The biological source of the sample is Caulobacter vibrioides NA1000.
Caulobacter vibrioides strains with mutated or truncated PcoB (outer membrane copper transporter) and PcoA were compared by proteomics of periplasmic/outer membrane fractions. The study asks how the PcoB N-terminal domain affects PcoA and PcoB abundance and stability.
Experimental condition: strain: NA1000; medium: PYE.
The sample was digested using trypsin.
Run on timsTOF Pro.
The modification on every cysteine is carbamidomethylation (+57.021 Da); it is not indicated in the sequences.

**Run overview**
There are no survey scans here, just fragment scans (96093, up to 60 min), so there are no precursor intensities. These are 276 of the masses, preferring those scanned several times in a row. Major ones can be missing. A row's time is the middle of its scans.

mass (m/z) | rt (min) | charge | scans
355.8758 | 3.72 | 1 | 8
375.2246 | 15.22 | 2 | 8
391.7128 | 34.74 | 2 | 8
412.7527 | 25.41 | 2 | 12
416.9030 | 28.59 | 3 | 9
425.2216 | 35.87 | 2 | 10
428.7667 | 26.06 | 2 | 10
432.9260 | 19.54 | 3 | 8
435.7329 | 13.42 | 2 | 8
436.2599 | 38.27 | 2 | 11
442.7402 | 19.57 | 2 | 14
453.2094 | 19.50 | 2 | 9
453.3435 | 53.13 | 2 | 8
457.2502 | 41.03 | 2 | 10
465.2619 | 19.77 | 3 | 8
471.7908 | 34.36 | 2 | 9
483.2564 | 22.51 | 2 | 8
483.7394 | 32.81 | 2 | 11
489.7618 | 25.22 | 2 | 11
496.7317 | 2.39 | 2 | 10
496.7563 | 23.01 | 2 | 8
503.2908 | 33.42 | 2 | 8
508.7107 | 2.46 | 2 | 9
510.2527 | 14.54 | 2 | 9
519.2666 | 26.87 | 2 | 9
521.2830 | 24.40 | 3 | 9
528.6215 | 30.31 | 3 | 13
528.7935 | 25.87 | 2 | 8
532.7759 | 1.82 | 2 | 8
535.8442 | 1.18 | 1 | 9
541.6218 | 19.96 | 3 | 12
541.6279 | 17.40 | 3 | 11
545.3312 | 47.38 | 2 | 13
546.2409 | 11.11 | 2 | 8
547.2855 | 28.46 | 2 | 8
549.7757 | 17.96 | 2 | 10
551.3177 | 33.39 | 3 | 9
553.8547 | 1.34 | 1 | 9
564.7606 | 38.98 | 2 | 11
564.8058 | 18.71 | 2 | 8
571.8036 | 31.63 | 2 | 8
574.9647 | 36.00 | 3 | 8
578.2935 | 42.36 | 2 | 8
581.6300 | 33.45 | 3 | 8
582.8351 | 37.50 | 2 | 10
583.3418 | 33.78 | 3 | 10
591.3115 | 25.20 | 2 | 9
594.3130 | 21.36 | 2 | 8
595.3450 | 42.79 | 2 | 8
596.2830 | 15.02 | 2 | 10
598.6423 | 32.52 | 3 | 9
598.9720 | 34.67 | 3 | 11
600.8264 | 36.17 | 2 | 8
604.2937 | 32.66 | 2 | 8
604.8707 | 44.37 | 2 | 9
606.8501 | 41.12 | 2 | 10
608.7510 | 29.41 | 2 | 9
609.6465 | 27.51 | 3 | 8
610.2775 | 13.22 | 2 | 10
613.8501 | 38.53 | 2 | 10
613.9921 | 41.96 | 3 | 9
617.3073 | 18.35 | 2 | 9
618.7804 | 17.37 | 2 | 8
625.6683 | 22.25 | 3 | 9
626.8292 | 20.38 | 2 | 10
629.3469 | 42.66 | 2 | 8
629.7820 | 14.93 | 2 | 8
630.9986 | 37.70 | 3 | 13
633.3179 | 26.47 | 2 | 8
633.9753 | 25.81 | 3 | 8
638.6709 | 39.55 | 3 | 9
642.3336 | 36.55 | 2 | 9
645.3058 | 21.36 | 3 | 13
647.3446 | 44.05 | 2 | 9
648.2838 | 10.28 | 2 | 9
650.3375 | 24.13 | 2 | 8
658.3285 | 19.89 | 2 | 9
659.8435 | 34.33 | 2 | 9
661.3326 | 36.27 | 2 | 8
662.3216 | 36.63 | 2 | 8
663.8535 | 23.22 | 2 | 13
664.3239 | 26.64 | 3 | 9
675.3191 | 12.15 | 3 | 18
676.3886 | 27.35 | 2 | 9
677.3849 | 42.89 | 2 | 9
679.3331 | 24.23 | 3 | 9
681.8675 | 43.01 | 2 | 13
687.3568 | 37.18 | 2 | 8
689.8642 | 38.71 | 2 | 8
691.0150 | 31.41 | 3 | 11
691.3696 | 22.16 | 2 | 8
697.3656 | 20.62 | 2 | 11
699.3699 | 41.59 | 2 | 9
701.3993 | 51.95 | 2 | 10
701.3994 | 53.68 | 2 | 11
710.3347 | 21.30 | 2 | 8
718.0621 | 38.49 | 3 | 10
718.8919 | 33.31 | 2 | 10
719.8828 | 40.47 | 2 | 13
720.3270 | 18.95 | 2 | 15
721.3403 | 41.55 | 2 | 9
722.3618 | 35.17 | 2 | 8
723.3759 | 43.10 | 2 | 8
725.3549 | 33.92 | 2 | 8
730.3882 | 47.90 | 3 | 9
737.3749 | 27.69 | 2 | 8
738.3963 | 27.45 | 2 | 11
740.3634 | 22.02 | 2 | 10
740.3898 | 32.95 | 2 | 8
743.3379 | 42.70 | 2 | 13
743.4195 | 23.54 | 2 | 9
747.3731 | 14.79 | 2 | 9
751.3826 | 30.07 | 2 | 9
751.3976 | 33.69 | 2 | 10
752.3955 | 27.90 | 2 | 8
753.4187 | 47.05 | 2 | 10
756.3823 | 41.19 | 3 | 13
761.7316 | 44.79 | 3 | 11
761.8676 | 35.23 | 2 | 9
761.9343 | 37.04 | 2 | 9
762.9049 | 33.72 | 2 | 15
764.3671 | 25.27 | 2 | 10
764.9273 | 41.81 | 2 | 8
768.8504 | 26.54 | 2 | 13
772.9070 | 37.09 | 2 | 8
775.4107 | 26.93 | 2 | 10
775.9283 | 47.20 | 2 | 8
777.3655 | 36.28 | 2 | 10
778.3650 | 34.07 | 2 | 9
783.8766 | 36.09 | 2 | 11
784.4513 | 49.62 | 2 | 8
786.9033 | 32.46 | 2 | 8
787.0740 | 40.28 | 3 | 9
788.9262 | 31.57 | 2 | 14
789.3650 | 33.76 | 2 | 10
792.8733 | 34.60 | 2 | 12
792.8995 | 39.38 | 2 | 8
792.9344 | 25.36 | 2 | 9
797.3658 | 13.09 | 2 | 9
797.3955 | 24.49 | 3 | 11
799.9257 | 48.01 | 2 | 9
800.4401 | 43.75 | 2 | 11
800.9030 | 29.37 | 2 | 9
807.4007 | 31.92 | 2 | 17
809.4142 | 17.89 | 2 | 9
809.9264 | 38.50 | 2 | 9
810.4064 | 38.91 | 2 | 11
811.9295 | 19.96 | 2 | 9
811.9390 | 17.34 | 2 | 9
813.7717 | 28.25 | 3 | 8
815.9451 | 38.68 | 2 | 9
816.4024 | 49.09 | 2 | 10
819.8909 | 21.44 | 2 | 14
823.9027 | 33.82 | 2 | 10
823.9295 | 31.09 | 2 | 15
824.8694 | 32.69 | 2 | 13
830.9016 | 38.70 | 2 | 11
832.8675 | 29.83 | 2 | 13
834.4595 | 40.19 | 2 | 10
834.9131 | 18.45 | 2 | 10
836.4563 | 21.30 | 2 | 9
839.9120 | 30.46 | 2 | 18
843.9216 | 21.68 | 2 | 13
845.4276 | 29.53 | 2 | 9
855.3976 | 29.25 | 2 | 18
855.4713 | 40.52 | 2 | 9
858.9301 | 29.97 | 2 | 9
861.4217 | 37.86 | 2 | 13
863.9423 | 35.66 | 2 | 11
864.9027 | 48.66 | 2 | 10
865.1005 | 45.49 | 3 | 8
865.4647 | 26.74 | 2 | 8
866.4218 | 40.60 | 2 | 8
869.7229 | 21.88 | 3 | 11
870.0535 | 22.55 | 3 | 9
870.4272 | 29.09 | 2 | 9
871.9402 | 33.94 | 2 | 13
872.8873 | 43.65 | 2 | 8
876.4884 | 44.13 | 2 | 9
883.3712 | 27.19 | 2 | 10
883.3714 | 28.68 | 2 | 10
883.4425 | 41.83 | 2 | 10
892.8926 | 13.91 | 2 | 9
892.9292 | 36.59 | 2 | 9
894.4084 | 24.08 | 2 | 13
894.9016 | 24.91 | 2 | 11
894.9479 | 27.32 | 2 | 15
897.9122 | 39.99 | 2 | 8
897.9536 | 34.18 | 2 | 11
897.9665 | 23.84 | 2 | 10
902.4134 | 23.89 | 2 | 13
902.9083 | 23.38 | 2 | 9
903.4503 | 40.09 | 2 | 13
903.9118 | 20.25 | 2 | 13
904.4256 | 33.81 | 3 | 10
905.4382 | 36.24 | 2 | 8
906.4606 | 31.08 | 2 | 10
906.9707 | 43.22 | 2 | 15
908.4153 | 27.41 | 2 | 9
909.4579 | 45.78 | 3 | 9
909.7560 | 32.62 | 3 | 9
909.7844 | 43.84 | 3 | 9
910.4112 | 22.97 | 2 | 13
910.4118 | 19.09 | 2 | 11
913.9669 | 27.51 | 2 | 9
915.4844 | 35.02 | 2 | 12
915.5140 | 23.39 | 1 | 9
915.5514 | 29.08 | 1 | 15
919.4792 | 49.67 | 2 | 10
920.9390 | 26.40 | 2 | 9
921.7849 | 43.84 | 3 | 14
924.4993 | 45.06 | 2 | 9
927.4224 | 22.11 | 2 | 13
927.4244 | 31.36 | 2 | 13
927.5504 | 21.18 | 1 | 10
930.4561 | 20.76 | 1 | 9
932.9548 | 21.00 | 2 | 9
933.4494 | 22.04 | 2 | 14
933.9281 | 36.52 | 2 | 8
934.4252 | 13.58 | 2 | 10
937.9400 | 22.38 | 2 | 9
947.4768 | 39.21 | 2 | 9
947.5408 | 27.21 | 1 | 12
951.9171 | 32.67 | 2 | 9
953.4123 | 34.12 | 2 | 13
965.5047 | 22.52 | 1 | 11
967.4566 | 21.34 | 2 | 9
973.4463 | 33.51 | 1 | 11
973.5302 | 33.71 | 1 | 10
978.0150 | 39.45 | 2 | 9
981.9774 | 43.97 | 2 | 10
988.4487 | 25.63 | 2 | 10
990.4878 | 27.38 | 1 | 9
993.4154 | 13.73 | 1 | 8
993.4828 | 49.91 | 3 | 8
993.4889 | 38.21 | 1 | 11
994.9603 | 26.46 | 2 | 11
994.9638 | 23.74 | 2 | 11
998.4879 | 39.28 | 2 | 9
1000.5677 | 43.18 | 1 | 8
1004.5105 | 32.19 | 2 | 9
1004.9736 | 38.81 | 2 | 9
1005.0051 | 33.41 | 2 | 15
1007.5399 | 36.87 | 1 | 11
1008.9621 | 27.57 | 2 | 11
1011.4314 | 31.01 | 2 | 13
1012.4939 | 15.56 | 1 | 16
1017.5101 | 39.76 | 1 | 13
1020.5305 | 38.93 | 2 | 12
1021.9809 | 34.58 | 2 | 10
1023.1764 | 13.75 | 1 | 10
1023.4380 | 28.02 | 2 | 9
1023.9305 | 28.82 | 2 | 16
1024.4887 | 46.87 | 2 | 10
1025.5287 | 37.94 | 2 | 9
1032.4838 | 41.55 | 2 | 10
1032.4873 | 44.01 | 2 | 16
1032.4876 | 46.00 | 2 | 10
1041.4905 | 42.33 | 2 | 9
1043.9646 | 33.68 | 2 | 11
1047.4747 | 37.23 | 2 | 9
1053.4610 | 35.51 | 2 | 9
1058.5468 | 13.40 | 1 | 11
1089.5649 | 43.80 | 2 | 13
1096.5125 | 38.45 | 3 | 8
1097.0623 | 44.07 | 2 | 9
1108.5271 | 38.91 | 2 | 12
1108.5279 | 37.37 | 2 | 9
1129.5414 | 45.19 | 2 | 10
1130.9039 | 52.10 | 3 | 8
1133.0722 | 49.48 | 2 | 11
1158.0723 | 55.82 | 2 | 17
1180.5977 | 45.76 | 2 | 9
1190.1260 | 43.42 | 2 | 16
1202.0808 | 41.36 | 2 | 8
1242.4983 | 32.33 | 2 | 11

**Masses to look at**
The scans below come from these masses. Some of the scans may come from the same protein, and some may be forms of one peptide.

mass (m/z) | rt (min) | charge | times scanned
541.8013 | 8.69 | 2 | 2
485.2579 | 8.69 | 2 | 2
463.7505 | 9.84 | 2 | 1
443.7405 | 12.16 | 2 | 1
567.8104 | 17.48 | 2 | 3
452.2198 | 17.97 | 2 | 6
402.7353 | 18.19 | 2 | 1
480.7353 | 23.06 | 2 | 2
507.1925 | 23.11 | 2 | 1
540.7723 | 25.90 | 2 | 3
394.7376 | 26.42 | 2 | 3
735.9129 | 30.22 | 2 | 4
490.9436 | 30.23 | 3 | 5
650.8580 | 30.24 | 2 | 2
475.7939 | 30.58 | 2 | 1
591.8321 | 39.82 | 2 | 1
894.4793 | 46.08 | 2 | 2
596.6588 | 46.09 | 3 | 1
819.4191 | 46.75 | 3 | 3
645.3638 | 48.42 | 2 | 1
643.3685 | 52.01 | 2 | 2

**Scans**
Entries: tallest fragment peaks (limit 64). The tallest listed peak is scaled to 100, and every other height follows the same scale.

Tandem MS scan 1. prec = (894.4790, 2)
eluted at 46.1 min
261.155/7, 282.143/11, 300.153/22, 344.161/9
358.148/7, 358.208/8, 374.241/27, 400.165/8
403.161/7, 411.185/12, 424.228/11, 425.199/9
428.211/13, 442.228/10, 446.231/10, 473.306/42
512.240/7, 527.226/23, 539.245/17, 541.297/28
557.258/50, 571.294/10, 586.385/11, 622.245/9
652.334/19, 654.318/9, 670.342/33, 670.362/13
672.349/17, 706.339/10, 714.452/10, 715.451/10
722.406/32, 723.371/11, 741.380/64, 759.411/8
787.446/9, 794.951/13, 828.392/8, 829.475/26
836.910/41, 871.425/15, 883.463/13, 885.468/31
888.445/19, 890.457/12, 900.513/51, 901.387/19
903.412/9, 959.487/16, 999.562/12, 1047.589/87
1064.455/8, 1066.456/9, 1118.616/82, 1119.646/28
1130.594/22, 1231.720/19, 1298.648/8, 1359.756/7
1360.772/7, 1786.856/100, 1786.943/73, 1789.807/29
Matched peaks: y2 +NK = 261.16; y3 +L = 374.24; y4 +V = 473.31; y5 +I = 586.39; y6 +Q = 714.45; y7 +D = 829.48; y8 +A = 900.51; y9 +F = 1047.59; y10 +A = 1118.62; y11 +I = 1231.72; y12 +Q = 1359.76; b3 +EAV = 300.15; b5 +EQ = 557.26; b6 +I = 670.34; b7 +A = 741.38; b8 +F = 888.45; b9 +A = 959.49; b3-H2O = 282.14; b4-H2O = 411.19; b5-H2O = 539.25; b6-H2O = 652.33; b7-H2O = 723.37; b8-NH3 = 871.43; b12-NH3 = 1298.65; precursor-H2O^2 = 885.47; internal-AVEQ = 428.21; internal-EQIA = 442.23
Candidate: EAVEQIAFADQIVLNK
ID confidence: almost certain, 99%
Other candidates: -

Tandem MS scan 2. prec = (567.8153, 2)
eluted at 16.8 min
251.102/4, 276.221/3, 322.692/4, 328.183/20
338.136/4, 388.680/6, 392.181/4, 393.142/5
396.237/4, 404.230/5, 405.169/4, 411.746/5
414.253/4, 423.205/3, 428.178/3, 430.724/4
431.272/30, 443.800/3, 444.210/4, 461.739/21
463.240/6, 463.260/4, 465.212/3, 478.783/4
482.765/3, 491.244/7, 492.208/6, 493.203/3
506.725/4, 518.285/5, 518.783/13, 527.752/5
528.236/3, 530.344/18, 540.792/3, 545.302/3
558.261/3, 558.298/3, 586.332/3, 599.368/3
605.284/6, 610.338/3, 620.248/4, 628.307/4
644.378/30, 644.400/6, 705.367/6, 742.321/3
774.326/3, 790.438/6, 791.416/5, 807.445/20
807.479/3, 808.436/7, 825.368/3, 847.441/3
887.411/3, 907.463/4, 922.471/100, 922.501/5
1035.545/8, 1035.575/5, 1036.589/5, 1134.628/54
Matched peaks: no assignments
Candidate: none found

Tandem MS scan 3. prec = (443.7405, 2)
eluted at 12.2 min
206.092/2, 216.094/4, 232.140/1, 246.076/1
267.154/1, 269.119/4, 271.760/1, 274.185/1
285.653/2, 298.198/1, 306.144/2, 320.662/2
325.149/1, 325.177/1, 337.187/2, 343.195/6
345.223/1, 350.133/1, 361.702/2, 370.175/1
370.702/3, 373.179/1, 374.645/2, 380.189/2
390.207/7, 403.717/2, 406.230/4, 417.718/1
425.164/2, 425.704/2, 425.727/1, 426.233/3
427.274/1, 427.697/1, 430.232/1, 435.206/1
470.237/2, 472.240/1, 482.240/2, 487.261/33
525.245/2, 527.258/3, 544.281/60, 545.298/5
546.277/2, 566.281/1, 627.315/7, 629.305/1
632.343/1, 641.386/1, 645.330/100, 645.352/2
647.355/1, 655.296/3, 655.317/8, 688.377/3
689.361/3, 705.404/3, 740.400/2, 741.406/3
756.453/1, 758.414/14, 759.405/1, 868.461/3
Matched peaks: y3 +SQR = 390.21; y4 +P = 487.26; y5 +G = 544.28; y6 +T = 645.33; y7 +L = 758.41; b4 = 343.20; y3-NH3 = 373.18; y4-NH3 = 470.24; y5-NH3 = 527.26; y6-H2O = 627.32; y7-H2O = 740.40; y7-H2O^2 = 370.70
Candidate: GALTGPSQR
ID confidence: almost certain, 99%
Other candidates: -

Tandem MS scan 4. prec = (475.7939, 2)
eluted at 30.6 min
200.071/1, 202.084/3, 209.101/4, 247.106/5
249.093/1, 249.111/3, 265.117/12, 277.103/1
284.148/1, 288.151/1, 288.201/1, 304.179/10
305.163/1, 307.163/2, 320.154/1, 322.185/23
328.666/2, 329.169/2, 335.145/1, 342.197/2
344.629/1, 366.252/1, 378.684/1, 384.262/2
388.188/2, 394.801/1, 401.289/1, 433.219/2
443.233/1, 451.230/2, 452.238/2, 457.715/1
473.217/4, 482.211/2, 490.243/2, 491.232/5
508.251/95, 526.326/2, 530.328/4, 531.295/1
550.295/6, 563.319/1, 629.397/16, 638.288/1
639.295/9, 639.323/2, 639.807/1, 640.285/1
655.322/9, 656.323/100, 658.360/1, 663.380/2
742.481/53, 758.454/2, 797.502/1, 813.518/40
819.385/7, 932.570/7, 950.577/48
Matched peaks: y2 +LR = 288.20; y3 +I = 401.29; y4 +E = 530.33; y5 +V = 629.40; y6 +L = 742.48; y7 +A = 813.52; b2 +HA = 209.10; b3 +L = 322.19; b5 +VE = 550.30; b6 +I = 663.38; y3-NH3 = 384.26; b3-H2O = 304.18; b7-H2O = 758.45; precursor = 950.58
Candidate: HALVEILR
ID confidence: almost certain, 99%
Other candidates: -

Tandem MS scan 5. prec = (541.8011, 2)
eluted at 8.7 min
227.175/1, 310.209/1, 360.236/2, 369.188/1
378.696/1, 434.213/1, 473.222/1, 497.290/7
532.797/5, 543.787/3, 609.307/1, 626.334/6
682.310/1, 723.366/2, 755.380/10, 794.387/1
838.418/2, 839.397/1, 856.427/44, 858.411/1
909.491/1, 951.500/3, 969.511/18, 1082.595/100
Matched peaks: y3 +GKR = 360.24; y4 +H = 497.29; y5 +E = 626.33; y6 +E = 755.38; y7 +T = 856.43; y8 +L = 969.51; b2 +IL = 227.18; b6 = 723.37; y5-NH3 = 609.31; y6-H2O^2 = 369.19; y7-H2O = 838.42; y7-NH3 = 839.40; y8-H2O = 951.50; b3-H2O = 310.21; precursor-H2O^2 = 532.80; precursor = 1082.60; internal-LTEE = 473.22
Candidate: ILTEEHGKR
ID confidence: almost certain, 99%
Other candidates: -

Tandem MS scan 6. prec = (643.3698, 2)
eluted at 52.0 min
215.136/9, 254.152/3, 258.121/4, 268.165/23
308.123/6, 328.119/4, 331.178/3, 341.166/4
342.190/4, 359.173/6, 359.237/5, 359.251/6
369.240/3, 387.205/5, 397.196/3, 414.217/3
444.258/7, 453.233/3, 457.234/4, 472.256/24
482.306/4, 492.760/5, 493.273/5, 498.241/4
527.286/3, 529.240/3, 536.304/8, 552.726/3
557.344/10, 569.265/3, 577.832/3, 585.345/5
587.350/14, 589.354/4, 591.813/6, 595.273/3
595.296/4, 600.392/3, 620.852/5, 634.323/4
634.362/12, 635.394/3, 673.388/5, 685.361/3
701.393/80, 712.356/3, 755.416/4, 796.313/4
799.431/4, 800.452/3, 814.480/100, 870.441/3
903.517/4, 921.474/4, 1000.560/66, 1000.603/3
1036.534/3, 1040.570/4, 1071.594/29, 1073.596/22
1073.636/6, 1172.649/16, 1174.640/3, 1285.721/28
Matched peaks: y3 +LAR = 359.24; y5 +DL = 587.35; y6 +N = 701.39; y7 +L = 814.48; y8 +W = 1000.56; y9 +A = 1071.59; y9^2 = 536.30; y10 +T = 1172.65; b2 +IT = 215.14; b4 +AW = 472.26; b5 +L = 585.35; b9 = 1040.57; y6-H2O^2 = 342.19; y9-H2O^2 = 527.29; b3-H2O = 268.17; a4 = 444.26; a5 = 557.34; precursor-H2O^2 = 634.36; precursor = 1285.72; internal-TAW = 359.17; internal-WLN = 414.22; internal-WLND = 529.24
Candidate: ITAWLNDLLAR
ID confidence: almost certain, 99%
Other candidates: -

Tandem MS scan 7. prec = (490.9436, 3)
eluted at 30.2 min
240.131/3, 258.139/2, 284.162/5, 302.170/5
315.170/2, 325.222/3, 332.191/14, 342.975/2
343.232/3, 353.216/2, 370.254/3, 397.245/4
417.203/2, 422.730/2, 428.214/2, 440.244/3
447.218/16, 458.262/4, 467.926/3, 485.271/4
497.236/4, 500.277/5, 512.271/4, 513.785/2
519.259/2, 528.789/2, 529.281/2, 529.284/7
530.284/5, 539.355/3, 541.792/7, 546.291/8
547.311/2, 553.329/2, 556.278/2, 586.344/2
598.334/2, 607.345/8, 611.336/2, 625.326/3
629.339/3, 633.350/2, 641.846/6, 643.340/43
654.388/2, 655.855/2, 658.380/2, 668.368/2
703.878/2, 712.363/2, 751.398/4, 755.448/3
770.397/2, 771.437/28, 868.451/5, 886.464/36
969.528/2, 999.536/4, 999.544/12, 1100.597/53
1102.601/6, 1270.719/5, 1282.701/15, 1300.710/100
Matched peaks: y3 +GQK = 332.19; y4 +D = 447.22; y5 +V = 546.29; y6 +P = 643.34; y7 +K = 771.44; y8 +D = 886.46; y9 +L = 999.54; y9^2 = 500.28; y10 +T = 1100.60; y11^2 +L = 607.35; y12 +S = 1300.71; y3-NH3 = 315.17; y6-H2O = 625.33; y8-H2O = 868.45; y10-H2O^2 = 541.79; y11-H2O^2 = 598.33; y12-H2O = 1282.70; y12-H2O^2 = 641.85; b3-H2O = 240.13; b4-H2O = 353.22; precursor-NH3^3 = 485.27; internal-SLT-H2O = 284.16; internal-SLT = 302.17; internal-KPV = 325.22; internal-TLDK = 458.26; internal-PVDGQ = 497.24
Candidate: GISLTLDKPVDGQK
ID confidence: almost certain, 99%
Other candidates: -

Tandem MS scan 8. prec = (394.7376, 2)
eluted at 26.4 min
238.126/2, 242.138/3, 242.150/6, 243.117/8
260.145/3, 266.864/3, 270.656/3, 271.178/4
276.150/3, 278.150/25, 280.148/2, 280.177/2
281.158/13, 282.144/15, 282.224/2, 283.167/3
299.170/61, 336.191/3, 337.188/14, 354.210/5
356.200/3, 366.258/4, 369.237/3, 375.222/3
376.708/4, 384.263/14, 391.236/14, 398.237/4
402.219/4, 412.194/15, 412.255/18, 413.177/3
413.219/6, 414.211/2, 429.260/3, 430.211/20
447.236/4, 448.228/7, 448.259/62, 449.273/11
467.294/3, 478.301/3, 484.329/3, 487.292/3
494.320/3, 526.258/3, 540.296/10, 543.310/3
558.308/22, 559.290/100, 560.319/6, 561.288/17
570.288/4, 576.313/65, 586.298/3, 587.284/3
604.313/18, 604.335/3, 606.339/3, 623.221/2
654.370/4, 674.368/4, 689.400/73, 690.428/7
Matched peaks: y2 +MK = 278.15; y3 +L = 391.24; y4 +G = 448.26; y5 +Q = 576.31; y6 +L = 689.40; b4 = 398.24; y5-NH3 = 559.29; y5-NH3^2 = 280.15; internal-LQ = 242.15; internal-LQG = 299.17; internal-LQGL = 412.26; internal-QGLM = 430.21
Candidate: VLQGLMK
ID confidence: almost certain, 98%
Other candidates: -

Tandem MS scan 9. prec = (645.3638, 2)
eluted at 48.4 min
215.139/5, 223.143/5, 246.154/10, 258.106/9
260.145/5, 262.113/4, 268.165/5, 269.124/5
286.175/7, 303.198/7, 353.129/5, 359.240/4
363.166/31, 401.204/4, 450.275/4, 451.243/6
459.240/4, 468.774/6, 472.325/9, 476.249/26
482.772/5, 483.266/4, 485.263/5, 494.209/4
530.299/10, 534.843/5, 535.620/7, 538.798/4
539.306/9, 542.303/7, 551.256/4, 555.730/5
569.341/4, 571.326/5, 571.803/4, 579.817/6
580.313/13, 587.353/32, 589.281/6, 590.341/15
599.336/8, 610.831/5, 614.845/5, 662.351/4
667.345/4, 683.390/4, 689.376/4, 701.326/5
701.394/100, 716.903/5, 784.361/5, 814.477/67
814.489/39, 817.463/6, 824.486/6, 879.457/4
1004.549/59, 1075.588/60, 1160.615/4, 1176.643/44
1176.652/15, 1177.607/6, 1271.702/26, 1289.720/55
Relative to scan 6, the neutral mass is about 3.99 Da heavier. Shared peaks include that scan's b2, y3, y5, y6 and y7. Moved by the same mass: that scan's b4 to 476.25, y8 to 1004.55, y9 to 1075.59, y10 to 1176.64.
Matched peaks: y2 +AR = 246.15; y3 +L = 359.24; y4 +L = 472.33; y5 +D = 587.35; y6 +N = 701.39; y7 +L = 814.48; y8 +W(kyn) = 1004.55; y9 +A = 1075.59; y10 +T = 1176.64; b2 +IT = 215.14; b3 +A = 286.18; b4 +W(kyn) = 476.25; y5-H2O = 569.34; y6-H2O = 683.39; y10-H2O^2 = 579.82; y10-NH3^2 = 580.31; b3-H2O = 268.17; b5-H2O = 571.33; precursor = 1289.72; internal-TAW(kyn) = 363.17
Candidate: ITAW(kyn)LNDLLAR
ID confidence: highly likely, 90%
Other candidates: -

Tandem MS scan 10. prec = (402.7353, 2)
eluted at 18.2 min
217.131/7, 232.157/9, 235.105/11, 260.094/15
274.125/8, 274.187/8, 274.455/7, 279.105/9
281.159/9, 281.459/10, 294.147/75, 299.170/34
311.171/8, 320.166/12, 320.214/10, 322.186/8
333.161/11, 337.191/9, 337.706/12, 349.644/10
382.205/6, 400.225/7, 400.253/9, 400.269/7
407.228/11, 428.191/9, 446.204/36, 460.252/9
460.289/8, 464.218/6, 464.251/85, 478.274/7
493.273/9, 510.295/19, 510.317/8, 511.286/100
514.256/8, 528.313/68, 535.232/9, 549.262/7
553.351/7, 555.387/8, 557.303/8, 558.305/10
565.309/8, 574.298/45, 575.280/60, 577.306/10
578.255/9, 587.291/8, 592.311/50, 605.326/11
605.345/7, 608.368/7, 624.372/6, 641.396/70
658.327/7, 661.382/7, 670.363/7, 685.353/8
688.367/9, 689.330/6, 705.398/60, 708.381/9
Compared with scan 8, this peptide measures about 16.00 Da heavier. Moved by the same mass: that scan's y2 to 294.15, y3 to 407.23, y4 to 464.25, y5 to 592.31, y6 to 705.40.
Matched peaks: y2 +M(ox)K = 294.15; y3 +L = 407.23; y4 +G = 464.25; y5 +Q = 592.31; y6 +L = 705.40; y4-CH4SO = 400.25; y5-CH4SO = 528.31; y5-NH3 = 575.28; y6-CH4SO = 641.40; y6-NH3 = 688.37; internal-LQG = 299.17; internal-QGLM(ox) = 446.20
Candidate: VLQGLM(ox)K
ID confidence: almost certain, 99%
Other candidates: -

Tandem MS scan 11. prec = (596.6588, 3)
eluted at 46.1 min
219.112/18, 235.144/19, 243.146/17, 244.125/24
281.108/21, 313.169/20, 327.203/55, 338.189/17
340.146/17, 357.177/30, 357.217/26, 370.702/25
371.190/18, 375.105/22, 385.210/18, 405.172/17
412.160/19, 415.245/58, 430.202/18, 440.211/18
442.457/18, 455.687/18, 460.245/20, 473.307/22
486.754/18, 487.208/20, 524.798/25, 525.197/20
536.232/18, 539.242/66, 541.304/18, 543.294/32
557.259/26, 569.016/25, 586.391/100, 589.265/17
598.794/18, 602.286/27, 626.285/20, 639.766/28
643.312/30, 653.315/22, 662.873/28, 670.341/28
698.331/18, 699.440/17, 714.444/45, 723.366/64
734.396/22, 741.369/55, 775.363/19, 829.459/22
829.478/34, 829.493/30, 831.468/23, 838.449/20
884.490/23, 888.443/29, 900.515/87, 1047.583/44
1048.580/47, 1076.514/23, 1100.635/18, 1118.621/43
Same neutral mass as scan 1, at another charge and at about the same time. The peaks in common include that scan's b8, y4, y5, y6, y7, y8, y9 and y10.
Matched peaks: y4 = 473.31; y5 +I = 586.39; y6 +Q = 714.44; y7 +D = 829.48; y7^2 = 415.25; y8 +A = 900.52; y9 +F = 1047.58; y10 +A = 1118.62; b5 = 557.26; b6 +I = 670.34; b7 +A = 741.37; b8 +F = 888.44; y2-H2O = 243.15; y2-NH3 = 244.13; y3-NH3 = 357.22; b5-H2O = 539.24; b6-NH3 = 653.32; b7-H2O = 723.37; internal-AF = 219.11; internal-VLN = 327.20; internal-VEQ = 357.18; internal-EQI = 371.19; y9+i = 1048.58
Candidate: EAVEQIAFADQIVLNK
ID confidence: almost certain, 99%
Other candidates: -

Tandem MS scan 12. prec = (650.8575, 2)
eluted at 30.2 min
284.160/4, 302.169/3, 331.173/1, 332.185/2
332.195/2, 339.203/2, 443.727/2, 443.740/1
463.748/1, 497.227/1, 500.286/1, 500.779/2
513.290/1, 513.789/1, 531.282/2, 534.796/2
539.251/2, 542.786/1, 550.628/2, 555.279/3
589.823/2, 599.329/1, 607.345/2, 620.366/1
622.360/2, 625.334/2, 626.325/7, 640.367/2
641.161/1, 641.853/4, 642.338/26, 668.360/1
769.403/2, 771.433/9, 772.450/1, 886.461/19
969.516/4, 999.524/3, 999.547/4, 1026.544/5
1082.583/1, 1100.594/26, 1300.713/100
Against scan 7, the neutral mass is about 170.11 Da lighter. Recurring here: scan 7's y3, y7, y8, y9, y9^2, y10 and y11^2.
Matched peaks: y3 +GQK = 332.20; y7 = 771.43; y8 +D = 886.46; y8^2 = 443.74; y9 +L = 999.55; y9^2 = 500.29; y10 +T = 1100.59; y11^2 +L = 607.35; b3 +SLT = 302.17; b9 = 969.52; b10 +G = 1026.54; y6-H2O = 625.33; y6-NH3 = 626.33; y10-H2O = 1082.58; b3-H2O = 284.16; b6-H2O = 640.37; precursor-H2O^2 = 641.85; precursor-NH3^2 = 642.34; precursor = 1300.71
Candidate: SLTLDKPVDGQK
ID confidence: almost certain, 99%
Other candidates: -

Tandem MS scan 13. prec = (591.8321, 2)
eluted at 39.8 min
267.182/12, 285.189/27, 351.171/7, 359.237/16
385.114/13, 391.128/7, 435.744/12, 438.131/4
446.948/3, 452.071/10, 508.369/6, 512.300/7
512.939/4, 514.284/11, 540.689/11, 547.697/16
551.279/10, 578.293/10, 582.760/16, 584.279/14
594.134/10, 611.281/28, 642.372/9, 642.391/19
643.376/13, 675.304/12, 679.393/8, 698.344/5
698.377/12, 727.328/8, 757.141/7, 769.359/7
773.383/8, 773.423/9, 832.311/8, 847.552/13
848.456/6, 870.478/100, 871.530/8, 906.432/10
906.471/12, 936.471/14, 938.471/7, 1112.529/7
Matched peaks: y6 = 642.39; y7 +M = 773.42; y8 +P = 870.48; y8^2 = 435.74; internal-PMPGVE = 611.28
Candidate: AAGLPMPGVELK
ID confidence: highly likely, 90%
Other candidates: -

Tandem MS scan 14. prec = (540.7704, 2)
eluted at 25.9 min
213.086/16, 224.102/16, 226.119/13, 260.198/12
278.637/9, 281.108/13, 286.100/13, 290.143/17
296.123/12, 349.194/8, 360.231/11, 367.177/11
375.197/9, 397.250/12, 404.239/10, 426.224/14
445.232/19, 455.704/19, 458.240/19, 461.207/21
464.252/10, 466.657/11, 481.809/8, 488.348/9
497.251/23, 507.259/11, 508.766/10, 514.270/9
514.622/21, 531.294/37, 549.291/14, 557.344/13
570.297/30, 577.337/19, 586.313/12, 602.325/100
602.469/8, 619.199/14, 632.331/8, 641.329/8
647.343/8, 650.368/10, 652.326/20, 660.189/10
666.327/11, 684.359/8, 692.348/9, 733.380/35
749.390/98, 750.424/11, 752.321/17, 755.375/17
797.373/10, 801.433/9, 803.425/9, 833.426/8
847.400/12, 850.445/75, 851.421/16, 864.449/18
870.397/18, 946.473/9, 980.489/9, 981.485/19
Matched peaks: y2 +DR = 290.14; y4 +QL = 531.29; y5 +A = 602.33; y6 +F = 749.39; y6^2 = 375.20; y7 +T = 850.45; y4-NH3 = 514.27; y7-NH3 = 833.43; b2-H2O = 213.09; b4-H2O = 461.21
Candidate: ETTFAQLDR
ID confidence: almost certain, 99%
Other candidates: -

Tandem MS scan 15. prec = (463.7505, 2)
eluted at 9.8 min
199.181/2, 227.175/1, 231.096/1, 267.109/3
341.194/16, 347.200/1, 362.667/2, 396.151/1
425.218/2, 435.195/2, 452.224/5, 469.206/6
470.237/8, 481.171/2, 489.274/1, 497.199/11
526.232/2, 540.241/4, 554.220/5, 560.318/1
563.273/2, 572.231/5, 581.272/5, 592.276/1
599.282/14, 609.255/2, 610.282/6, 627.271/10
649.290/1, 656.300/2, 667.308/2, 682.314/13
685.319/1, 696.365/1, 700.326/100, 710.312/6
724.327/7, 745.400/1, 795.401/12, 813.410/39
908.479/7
Relative to scan 5, the neutral mass is about 156.10 Da lighter. Shared peaks include that scan's b2. Shifted by that mass: scan 5's y4 to 341.19 (y3 here), y5 to 470.24 (y4 here), y6 to 599.28 (y5 here), y7 to 700.33 (y6 here), y8 to 813.41 (y7 here).
Matched peaks: y3 +HGK = 341.19; y4 +E = 470.24; y5 +E = 599.28; y6 +T = 700.33; y7 +L = 813.41; b2 +IL = 227.18; y4-H2O = 452.22; y5-H2O = 581.27; y6-H2O = 682.31; y7-H2O = 795.40; a2 = 199.18; internal-TE = 231.10; internal-EH = 267.11; internal-EEH = 396.15; internal-TEEH = 497.20
Candidate: ILTEEHGK
ID confidence: almost certain, 99%
Other candidates: -

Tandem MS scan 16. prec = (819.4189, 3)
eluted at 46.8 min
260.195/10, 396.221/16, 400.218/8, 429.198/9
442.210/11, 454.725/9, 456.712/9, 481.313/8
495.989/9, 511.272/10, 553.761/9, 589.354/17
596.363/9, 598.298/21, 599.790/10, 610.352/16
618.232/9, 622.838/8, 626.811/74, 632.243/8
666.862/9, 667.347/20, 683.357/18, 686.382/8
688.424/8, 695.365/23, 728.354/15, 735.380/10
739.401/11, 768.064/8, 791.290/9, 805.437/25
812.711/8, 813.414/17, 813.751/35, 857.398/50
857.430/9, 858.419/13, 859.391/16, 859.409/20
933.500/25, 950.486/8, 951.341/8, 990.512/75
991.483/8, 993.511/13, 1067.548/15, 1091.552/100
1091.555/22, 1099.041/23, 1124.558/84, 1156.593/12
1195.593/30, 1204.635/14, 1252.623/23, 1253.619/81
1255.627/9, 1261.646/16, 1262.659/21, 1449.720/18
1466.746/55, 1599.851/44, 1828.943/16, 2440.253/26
Matched peaks: y2 +IK = 260.20; y5 +TDI = 589.35; y7 +DT = 805.44; y8 +Q = 933.50; y9 +G = 990.51; y10 +T = 1091.56; y11 +L = 1204.64; y12 +G = 1261.65; y13^2 +A = 666.86; y14^2 +G = 695.37; y16 +PL = 1599.85; b6 = 728.35; b7 +E = 857.40; b7^2 = 429.20; b9 +PL = 1067.55; b10 +G = 1124.56; b11 +A = 1195.59; b11^2 = 598.30; b12 +G = 1252.62; b12^2 = 626.81; b13^2 +L = 683.36; b14 +T = 1466.75; b21^2 = 1099.04; precursor-H2O^3 = 813.41; precursor-NH3^3 = 813.75; internal-LTGQ = 400.22; y12+i = 1262.66
Candidate: HAICFVEPLGAGLTGQDTTDIIK
ID confidence: almost certain, 99%
Other candidates: -

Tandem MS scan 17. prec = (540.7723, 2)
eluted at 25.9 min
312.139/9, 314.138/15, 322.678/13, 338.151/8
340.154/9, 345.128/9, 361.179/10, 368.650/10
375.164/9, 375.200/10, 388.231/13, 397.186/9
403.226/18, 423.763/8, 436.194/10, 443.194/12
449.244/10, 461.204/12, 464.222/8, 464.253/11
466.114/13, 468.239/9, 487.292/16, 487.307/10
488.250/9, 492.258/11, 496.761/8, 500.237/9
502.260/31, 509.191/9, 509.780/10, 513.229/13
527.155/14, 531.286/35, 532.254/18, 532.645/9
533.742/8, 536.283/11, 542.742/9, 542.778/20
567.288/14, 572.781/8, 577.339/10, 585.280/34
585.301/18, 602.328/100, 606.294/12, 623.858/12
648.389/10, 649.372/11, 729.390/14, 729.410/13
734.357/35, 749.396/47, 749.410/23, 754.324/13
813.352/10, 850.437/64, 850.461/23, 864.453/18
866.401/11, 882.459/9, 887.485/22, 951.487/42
The same precursor as scan 14 and at about the same time. Shared peaks include scan 14's y4, y5, y6, y6^2 and y7.
Matched peaks: y3 +LDR = 403.23; y4 +Q = 531.29; y5 +A = 602.33; y6 +F = 749.40; y6^2 = 375.20; y7 +T = 850.44; y8 +T = 951.49; y5-NH3 = 585.30; b3-H2O = 314.14; b4-H2O = 461.20; precursor-NH3^2 = 532.25
Candidate: ETTFAQLDR
ID confidence: almost certain, 99%
Other candidates: -

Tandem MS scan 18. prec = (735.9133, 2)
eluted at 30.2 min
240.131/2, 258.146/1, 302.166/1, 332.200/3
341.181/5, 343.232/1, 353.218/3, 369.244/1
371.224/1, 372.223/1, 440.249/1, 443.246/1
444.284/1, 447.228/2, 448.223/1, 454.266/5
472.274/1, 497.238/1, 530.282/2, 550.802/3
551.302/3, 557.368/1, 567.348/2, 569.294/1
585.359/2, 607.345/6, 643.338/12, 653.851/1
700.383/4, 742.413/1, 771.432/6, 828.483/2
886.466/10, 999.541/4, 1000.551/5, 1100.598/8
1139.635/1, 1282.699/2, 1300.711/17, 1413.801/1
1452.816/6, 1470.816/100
The same neutral mass as scan 7, at another charge and at about the same time. Shared peaks include scan 7's y4, y6, y7, y8, y9, y10, y11^2 and y12.
Matched peaks: y4 = 447.23; y6 +PV = 643.34; y7 +K = 771.43; y8 +D = 886.47; y9 +L = 999.54; y10 +T = 1100.60; y10^2 = 550.80; y11^2 +L = 607.35; y12 +S = 1300.71; y13 +I = 1413.80; b3 +GIS = 258.15; b4 +L = 371.22; b5 +T = 472.27; b6 +L = 585.36; b7 +D = 700.38; b8 +K = 828.48; b11 +PVD = 1139.64; y12-H2O = 1282.70; b3-H2O = 240.13; b4-H2O = 353.22; b5-H2O = 454.27; b6-H2O = 567.35; b13-H2O^2 = 653.85; a4 = 343.23; a5 = 444.28; a6 = 557.37; precursor = 1470.82; internal-DKP = 341.18; internal-DKPV = 440.25; internal-PVDGQ = 497.24; y10^2+i = 551.30
Candidate: GISLTLDKPVDGQK
ID confidence: almost certain, 99%
Other candidates: -

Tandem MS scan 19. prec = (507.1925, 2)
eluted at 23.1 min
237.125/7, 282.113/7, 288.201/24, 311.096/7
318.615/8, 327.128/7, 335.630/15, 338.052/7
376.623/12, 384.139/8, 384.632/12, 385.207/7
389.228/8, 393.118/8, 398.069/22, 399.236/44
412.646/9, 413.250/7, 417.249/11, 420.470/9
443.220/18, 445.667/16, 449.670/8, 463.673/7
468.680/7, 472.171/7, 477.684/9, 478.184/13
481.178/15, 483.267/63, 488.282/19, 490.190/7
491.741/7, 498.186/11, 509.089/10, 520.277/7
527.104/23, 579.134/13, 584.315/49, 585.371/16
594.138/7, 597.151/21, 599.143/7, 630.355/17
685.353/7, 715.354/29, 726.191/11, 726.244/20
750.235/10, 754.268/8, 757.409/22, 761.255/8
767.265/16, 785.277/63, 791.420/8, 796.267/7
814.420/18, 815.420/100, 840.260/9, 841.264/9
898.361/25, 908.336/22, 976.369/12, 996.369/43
Matched peaks: y2 +LR = 288.20; y3 +E = 417.25; y4 +A = 488.28; y6 +D(fe)E = 785.28; y7 +L = 898.36; y7^2 = 449.67; b5 = 597.15; b6 +E = 726.19; y3-H2O = 399.24; y6-H2O = 767.27; y6-H2O^2 = 384.14; y6-NH3^2 = 384.63; b5-H2O = 579.13; precursor-H2O^2 = 498.19; internal-EAEL = 443.22
Candidate: DLDEAELR, carrying an iron(III) ion in place of three protons (+52.911 Da) at an undetermined site
ID confidence: highly likely, 90%
Other candidates: -

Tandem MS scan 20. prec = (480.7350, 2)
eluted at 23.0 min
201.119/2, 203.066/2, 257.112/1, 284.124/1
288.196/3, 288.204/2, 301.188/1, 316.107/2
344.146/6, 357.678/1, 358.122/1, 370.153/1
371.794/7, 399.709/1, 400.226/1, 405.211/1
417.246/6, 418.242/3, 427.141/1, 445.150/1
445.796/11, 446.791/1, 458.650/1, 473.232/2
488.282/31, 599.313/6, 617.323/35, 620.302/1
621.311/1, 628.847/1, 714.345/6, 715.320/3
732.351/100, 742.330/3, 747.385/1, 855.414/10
Against scan 19, this peptide measures about 52.91 Da lighter. The peaks in common include scan 19's y2, y3 and y4. Moved by the same mass: that scan's y6 to 732.35.
Matched peaks: y2 +LR = 288.20; y3 +E = 417.25; y4 +A = 488.28; y5 +E = 617.32; y6 +D = 732.35; b3 +DLD = 344.15; y5-H2O = 599.31; y6-H2O = 714.35; y6-NH3 = 715.32; y6-H2O^2 = 357.68
Candidate: DLDEAELR
ID confidence: almost certain, 99%
Other candidates: -

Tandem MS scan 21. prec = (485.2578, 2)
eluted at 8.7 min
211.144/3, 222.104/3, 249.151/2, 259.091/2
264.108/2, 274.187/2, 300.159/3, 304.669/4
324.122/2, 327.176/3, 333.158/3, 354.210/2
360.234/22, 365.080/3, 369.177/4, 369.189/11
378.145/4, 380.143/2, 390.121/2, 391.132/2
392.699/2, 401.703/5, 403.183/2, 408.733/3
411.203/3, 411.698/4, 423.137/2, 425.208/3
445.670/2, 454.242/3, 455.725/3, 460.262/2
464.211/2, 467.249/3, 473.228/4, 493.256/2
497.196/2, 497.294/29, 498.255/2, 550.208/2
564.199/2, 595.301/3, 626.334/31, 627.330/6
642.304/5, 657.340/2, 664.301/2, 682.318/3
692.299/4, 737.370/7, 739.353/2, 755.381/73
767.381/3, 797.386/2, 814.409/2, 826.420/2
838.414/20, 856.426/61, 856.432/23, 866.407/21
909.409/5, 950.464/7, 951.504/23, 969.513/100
Relative to scan 5, this peptide measures about 113.09 Da lighter. Recurring here: that scan's y3, y4, y5, y6 and y7.
Matched peaks: y3 +GKR = 360.23; y4 +H = 497.29; y4^2 = 249.15; y5 +E = 626.33; y6 +E = 755.38; y7 +T = 856.43; b4 = 473.23; y5-H2O^2 = 304.67; y6-H2O = 737.37; y6-H2O^2 = 369.19; y7-H2O = 838.41; precursor = 969.51; internal-EE = 259.09; internal-TEEH = 497.20
Candidate: LTEEHGKR
ID confidence: almost certain, 99%
Other candidates: -

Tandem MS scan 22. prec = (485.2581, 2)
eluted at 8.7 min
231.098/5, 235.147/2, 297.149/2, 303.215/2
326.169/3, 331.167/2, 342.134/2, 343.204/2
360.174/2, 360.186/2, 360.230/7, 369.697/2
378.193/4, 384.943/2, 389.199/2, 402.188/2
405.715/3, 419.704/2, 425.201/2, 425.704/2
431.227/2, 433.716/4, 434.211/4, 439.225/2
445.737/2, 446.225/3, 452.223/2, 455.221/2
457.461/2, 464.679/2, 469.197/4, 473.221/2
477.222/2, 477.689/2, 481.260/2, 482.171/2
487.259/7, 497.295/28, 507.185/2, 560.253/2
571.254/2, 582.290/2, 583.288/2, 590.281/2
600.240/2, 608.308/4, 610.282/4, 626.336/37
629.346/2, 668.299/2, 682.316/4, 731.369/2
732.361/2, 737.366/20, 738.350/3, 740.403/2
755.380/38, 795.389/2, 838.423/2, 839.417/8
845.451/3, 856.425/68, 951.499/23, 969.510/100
Same precursor as scan 21 and at about the same time. Recurring here: scan 21's b4, y3, y4, y5, y6 and y7.
Matched peaks: y2 +KR = 303.22; y3 +G = 360.23; y4 +H = 497.30; y5 +E = 626.34; y6 +E = 755.38; y6^2 = 378.19; y7 +T = 856.43; b4 = 473.22; b5 +H = 610.28; b7 +GK = 795.39; y3-NH3 = 343.20; y6-H2O = 737.37; y6-NH3 = 738.35; y7-H2O = 838.42; y7-H2O^2 = 419.70; b3-H2O = 326.17; b7-H2O^2 = 389.20; a5 = 582.29; precursor = 969.51; internal-TE = 231.10; internal-EHGK = 452.22
Candidate: LTEEHGKR
ID confidence: almost certain, 99%
Other candidates: -

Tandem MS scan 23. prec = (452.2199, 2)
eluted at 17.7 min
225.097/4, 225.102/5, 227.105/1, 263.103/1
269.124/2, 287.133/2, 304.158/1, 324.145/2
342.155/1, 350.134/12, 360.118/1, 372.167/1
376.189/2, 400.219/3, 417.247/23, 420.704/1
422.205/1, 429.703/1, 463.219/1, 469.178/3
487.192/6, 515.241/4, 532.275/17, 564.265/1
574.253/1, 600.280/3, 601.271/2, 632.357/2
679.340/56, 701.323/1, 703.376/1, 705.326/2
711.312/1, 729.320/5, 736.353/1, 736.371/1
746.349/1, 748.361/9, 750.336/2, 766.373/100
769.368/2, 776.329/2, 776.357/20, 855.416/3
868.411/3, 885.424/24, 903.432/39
Matched peaks: y2 +ER = 304.16; y3 +L = 417.25; y4 +D = 532.28; y5 +F = 679.34; y6 +S = 766.37; b2 +HS = 225.10; b3 +F = 372.17; b4 +D = 487.19; b5 +L = 600.28; b6 +E = 729.32; y2-NH3 = 287.13; y3-NH3 = 400.22; y4-NH3 = 515.24; y6-H2O = 748.36; b4-H2O = 469.18; b6-H2O = 711.31; a6 = 701.32; precursor = 903.43; internal-FD = 263.10; internal-SFD = 350.13; internal-FDL = 376.19; internal-SFDL = 463.22
Candidate: HSFDLER
ID confidence: almost certain, 99%
Other candidates: -

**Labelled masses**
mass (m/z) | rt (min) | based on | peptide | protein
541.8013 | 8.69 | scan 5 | ILTEEHGKR | Low-affinity zinc transport protein (A0A0H3C3B1)
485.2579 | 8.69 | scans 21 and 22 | LTEEHGKR | Low-affinity zinc transport protein (A0A0H3C3B1)
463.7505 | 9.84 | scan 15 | ILTEEHGK | Low-affinity zinc transport protein (A0A0H3C3B1)
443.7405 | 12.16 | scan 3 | GALTGPSQR | rbfA
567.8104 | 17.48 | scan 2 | unknown | -
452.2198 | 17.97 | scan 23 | HSFDLER | Low-affinity zinc transport protein (A0A0H3C3B1)
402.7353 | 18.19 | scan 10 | VLQGLM(ox)K | Low-affinity zinc transport protein (A0A0H3C3B1)
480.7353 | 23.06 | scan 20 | DLDEAELR | Low-affinity zinc transport protein (A0A0H3C3B1)
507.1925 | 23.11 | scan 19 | DLDEAELR with an iron(III) ion in place of three protons (+52.911 Da) (unlocalised) | Low-affinity zinc transport protein (A0A0H3C3B1)
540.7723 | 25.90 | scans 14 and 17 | ETTFAQLDR | 3-methylmercaptopropionyl-CoA ligase (A0A0H3C6Y6)
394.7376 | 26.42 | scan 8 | VLQGLMK | Low-affinity zinc transport protein (A0A0H3C3B1)
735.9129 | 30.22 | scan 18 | GISLTLDKPVDGQK | Low-affinity zinc transport protein (A0A0H3C3B1)
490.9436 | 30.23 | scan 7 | GISLTLDKPVDGQK | Low-affinity zinc transport protein (A0A0H3C3B1)
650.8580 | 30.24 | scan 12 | SLTLDKPVDGQK | Low-affinity zinc transport protein (A0A0H3C3B1)
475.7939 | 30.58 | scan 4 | HALVEILR | rbfA
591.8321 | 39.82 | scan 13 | AAGLPMPGVELK | 3-methylmercaptopropionyl-CoA ligase (A0A0H3C6Y6)
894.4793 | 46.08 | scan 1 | EAVEQIAFADQIVLNK | Low-affinity zinc transport protein (A0A0H3C3B1)
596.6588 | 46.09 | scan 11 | EAVEQIAFADQIVLNK | Low-affinity zinc transport protein (A0A0H3C3B1)
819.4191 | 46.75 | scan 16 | HAICFVEPLGAGLTGQDTTDIIK | rbfA
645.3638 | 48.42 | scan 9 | ITAW(kyn)LNDLLAR | Low-affinity zinc transport protein (A0A0H3C3B1)
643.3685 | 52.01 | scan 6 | ITAWLNDLLAR | Low-affinity zinc transport protein (A0A0H3C3B1)

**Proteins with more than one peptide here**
- Scans 1, 5, 6, 7, 8, 9, 10, 11, 12, 15, 18, 19, 20, 21, 22 and 23: 10 peptides of Low-affinity zinc transport protein (CCNA_00323, A0A0H3C3B1). These scans cover residues 31-39, 83-89, 147-162, 204-210, 272-296 and 350-357 of its 365 residues.
- Scans 3, 4 and 16: 3 peptides of Ribosome-binding factor A (rbfA, B8GWZ3). These scans cover residues 10-18, 28-35 and 62-84 of its 149 residues.
- Scans 13, 14 and 17: 2 peptides of 3-methylmercaptopropionyl-CoA ligase (CCNA_01017, A0A0H3C6Y6). These scans cover residues 36-44 and 345-356 of its 530 residues.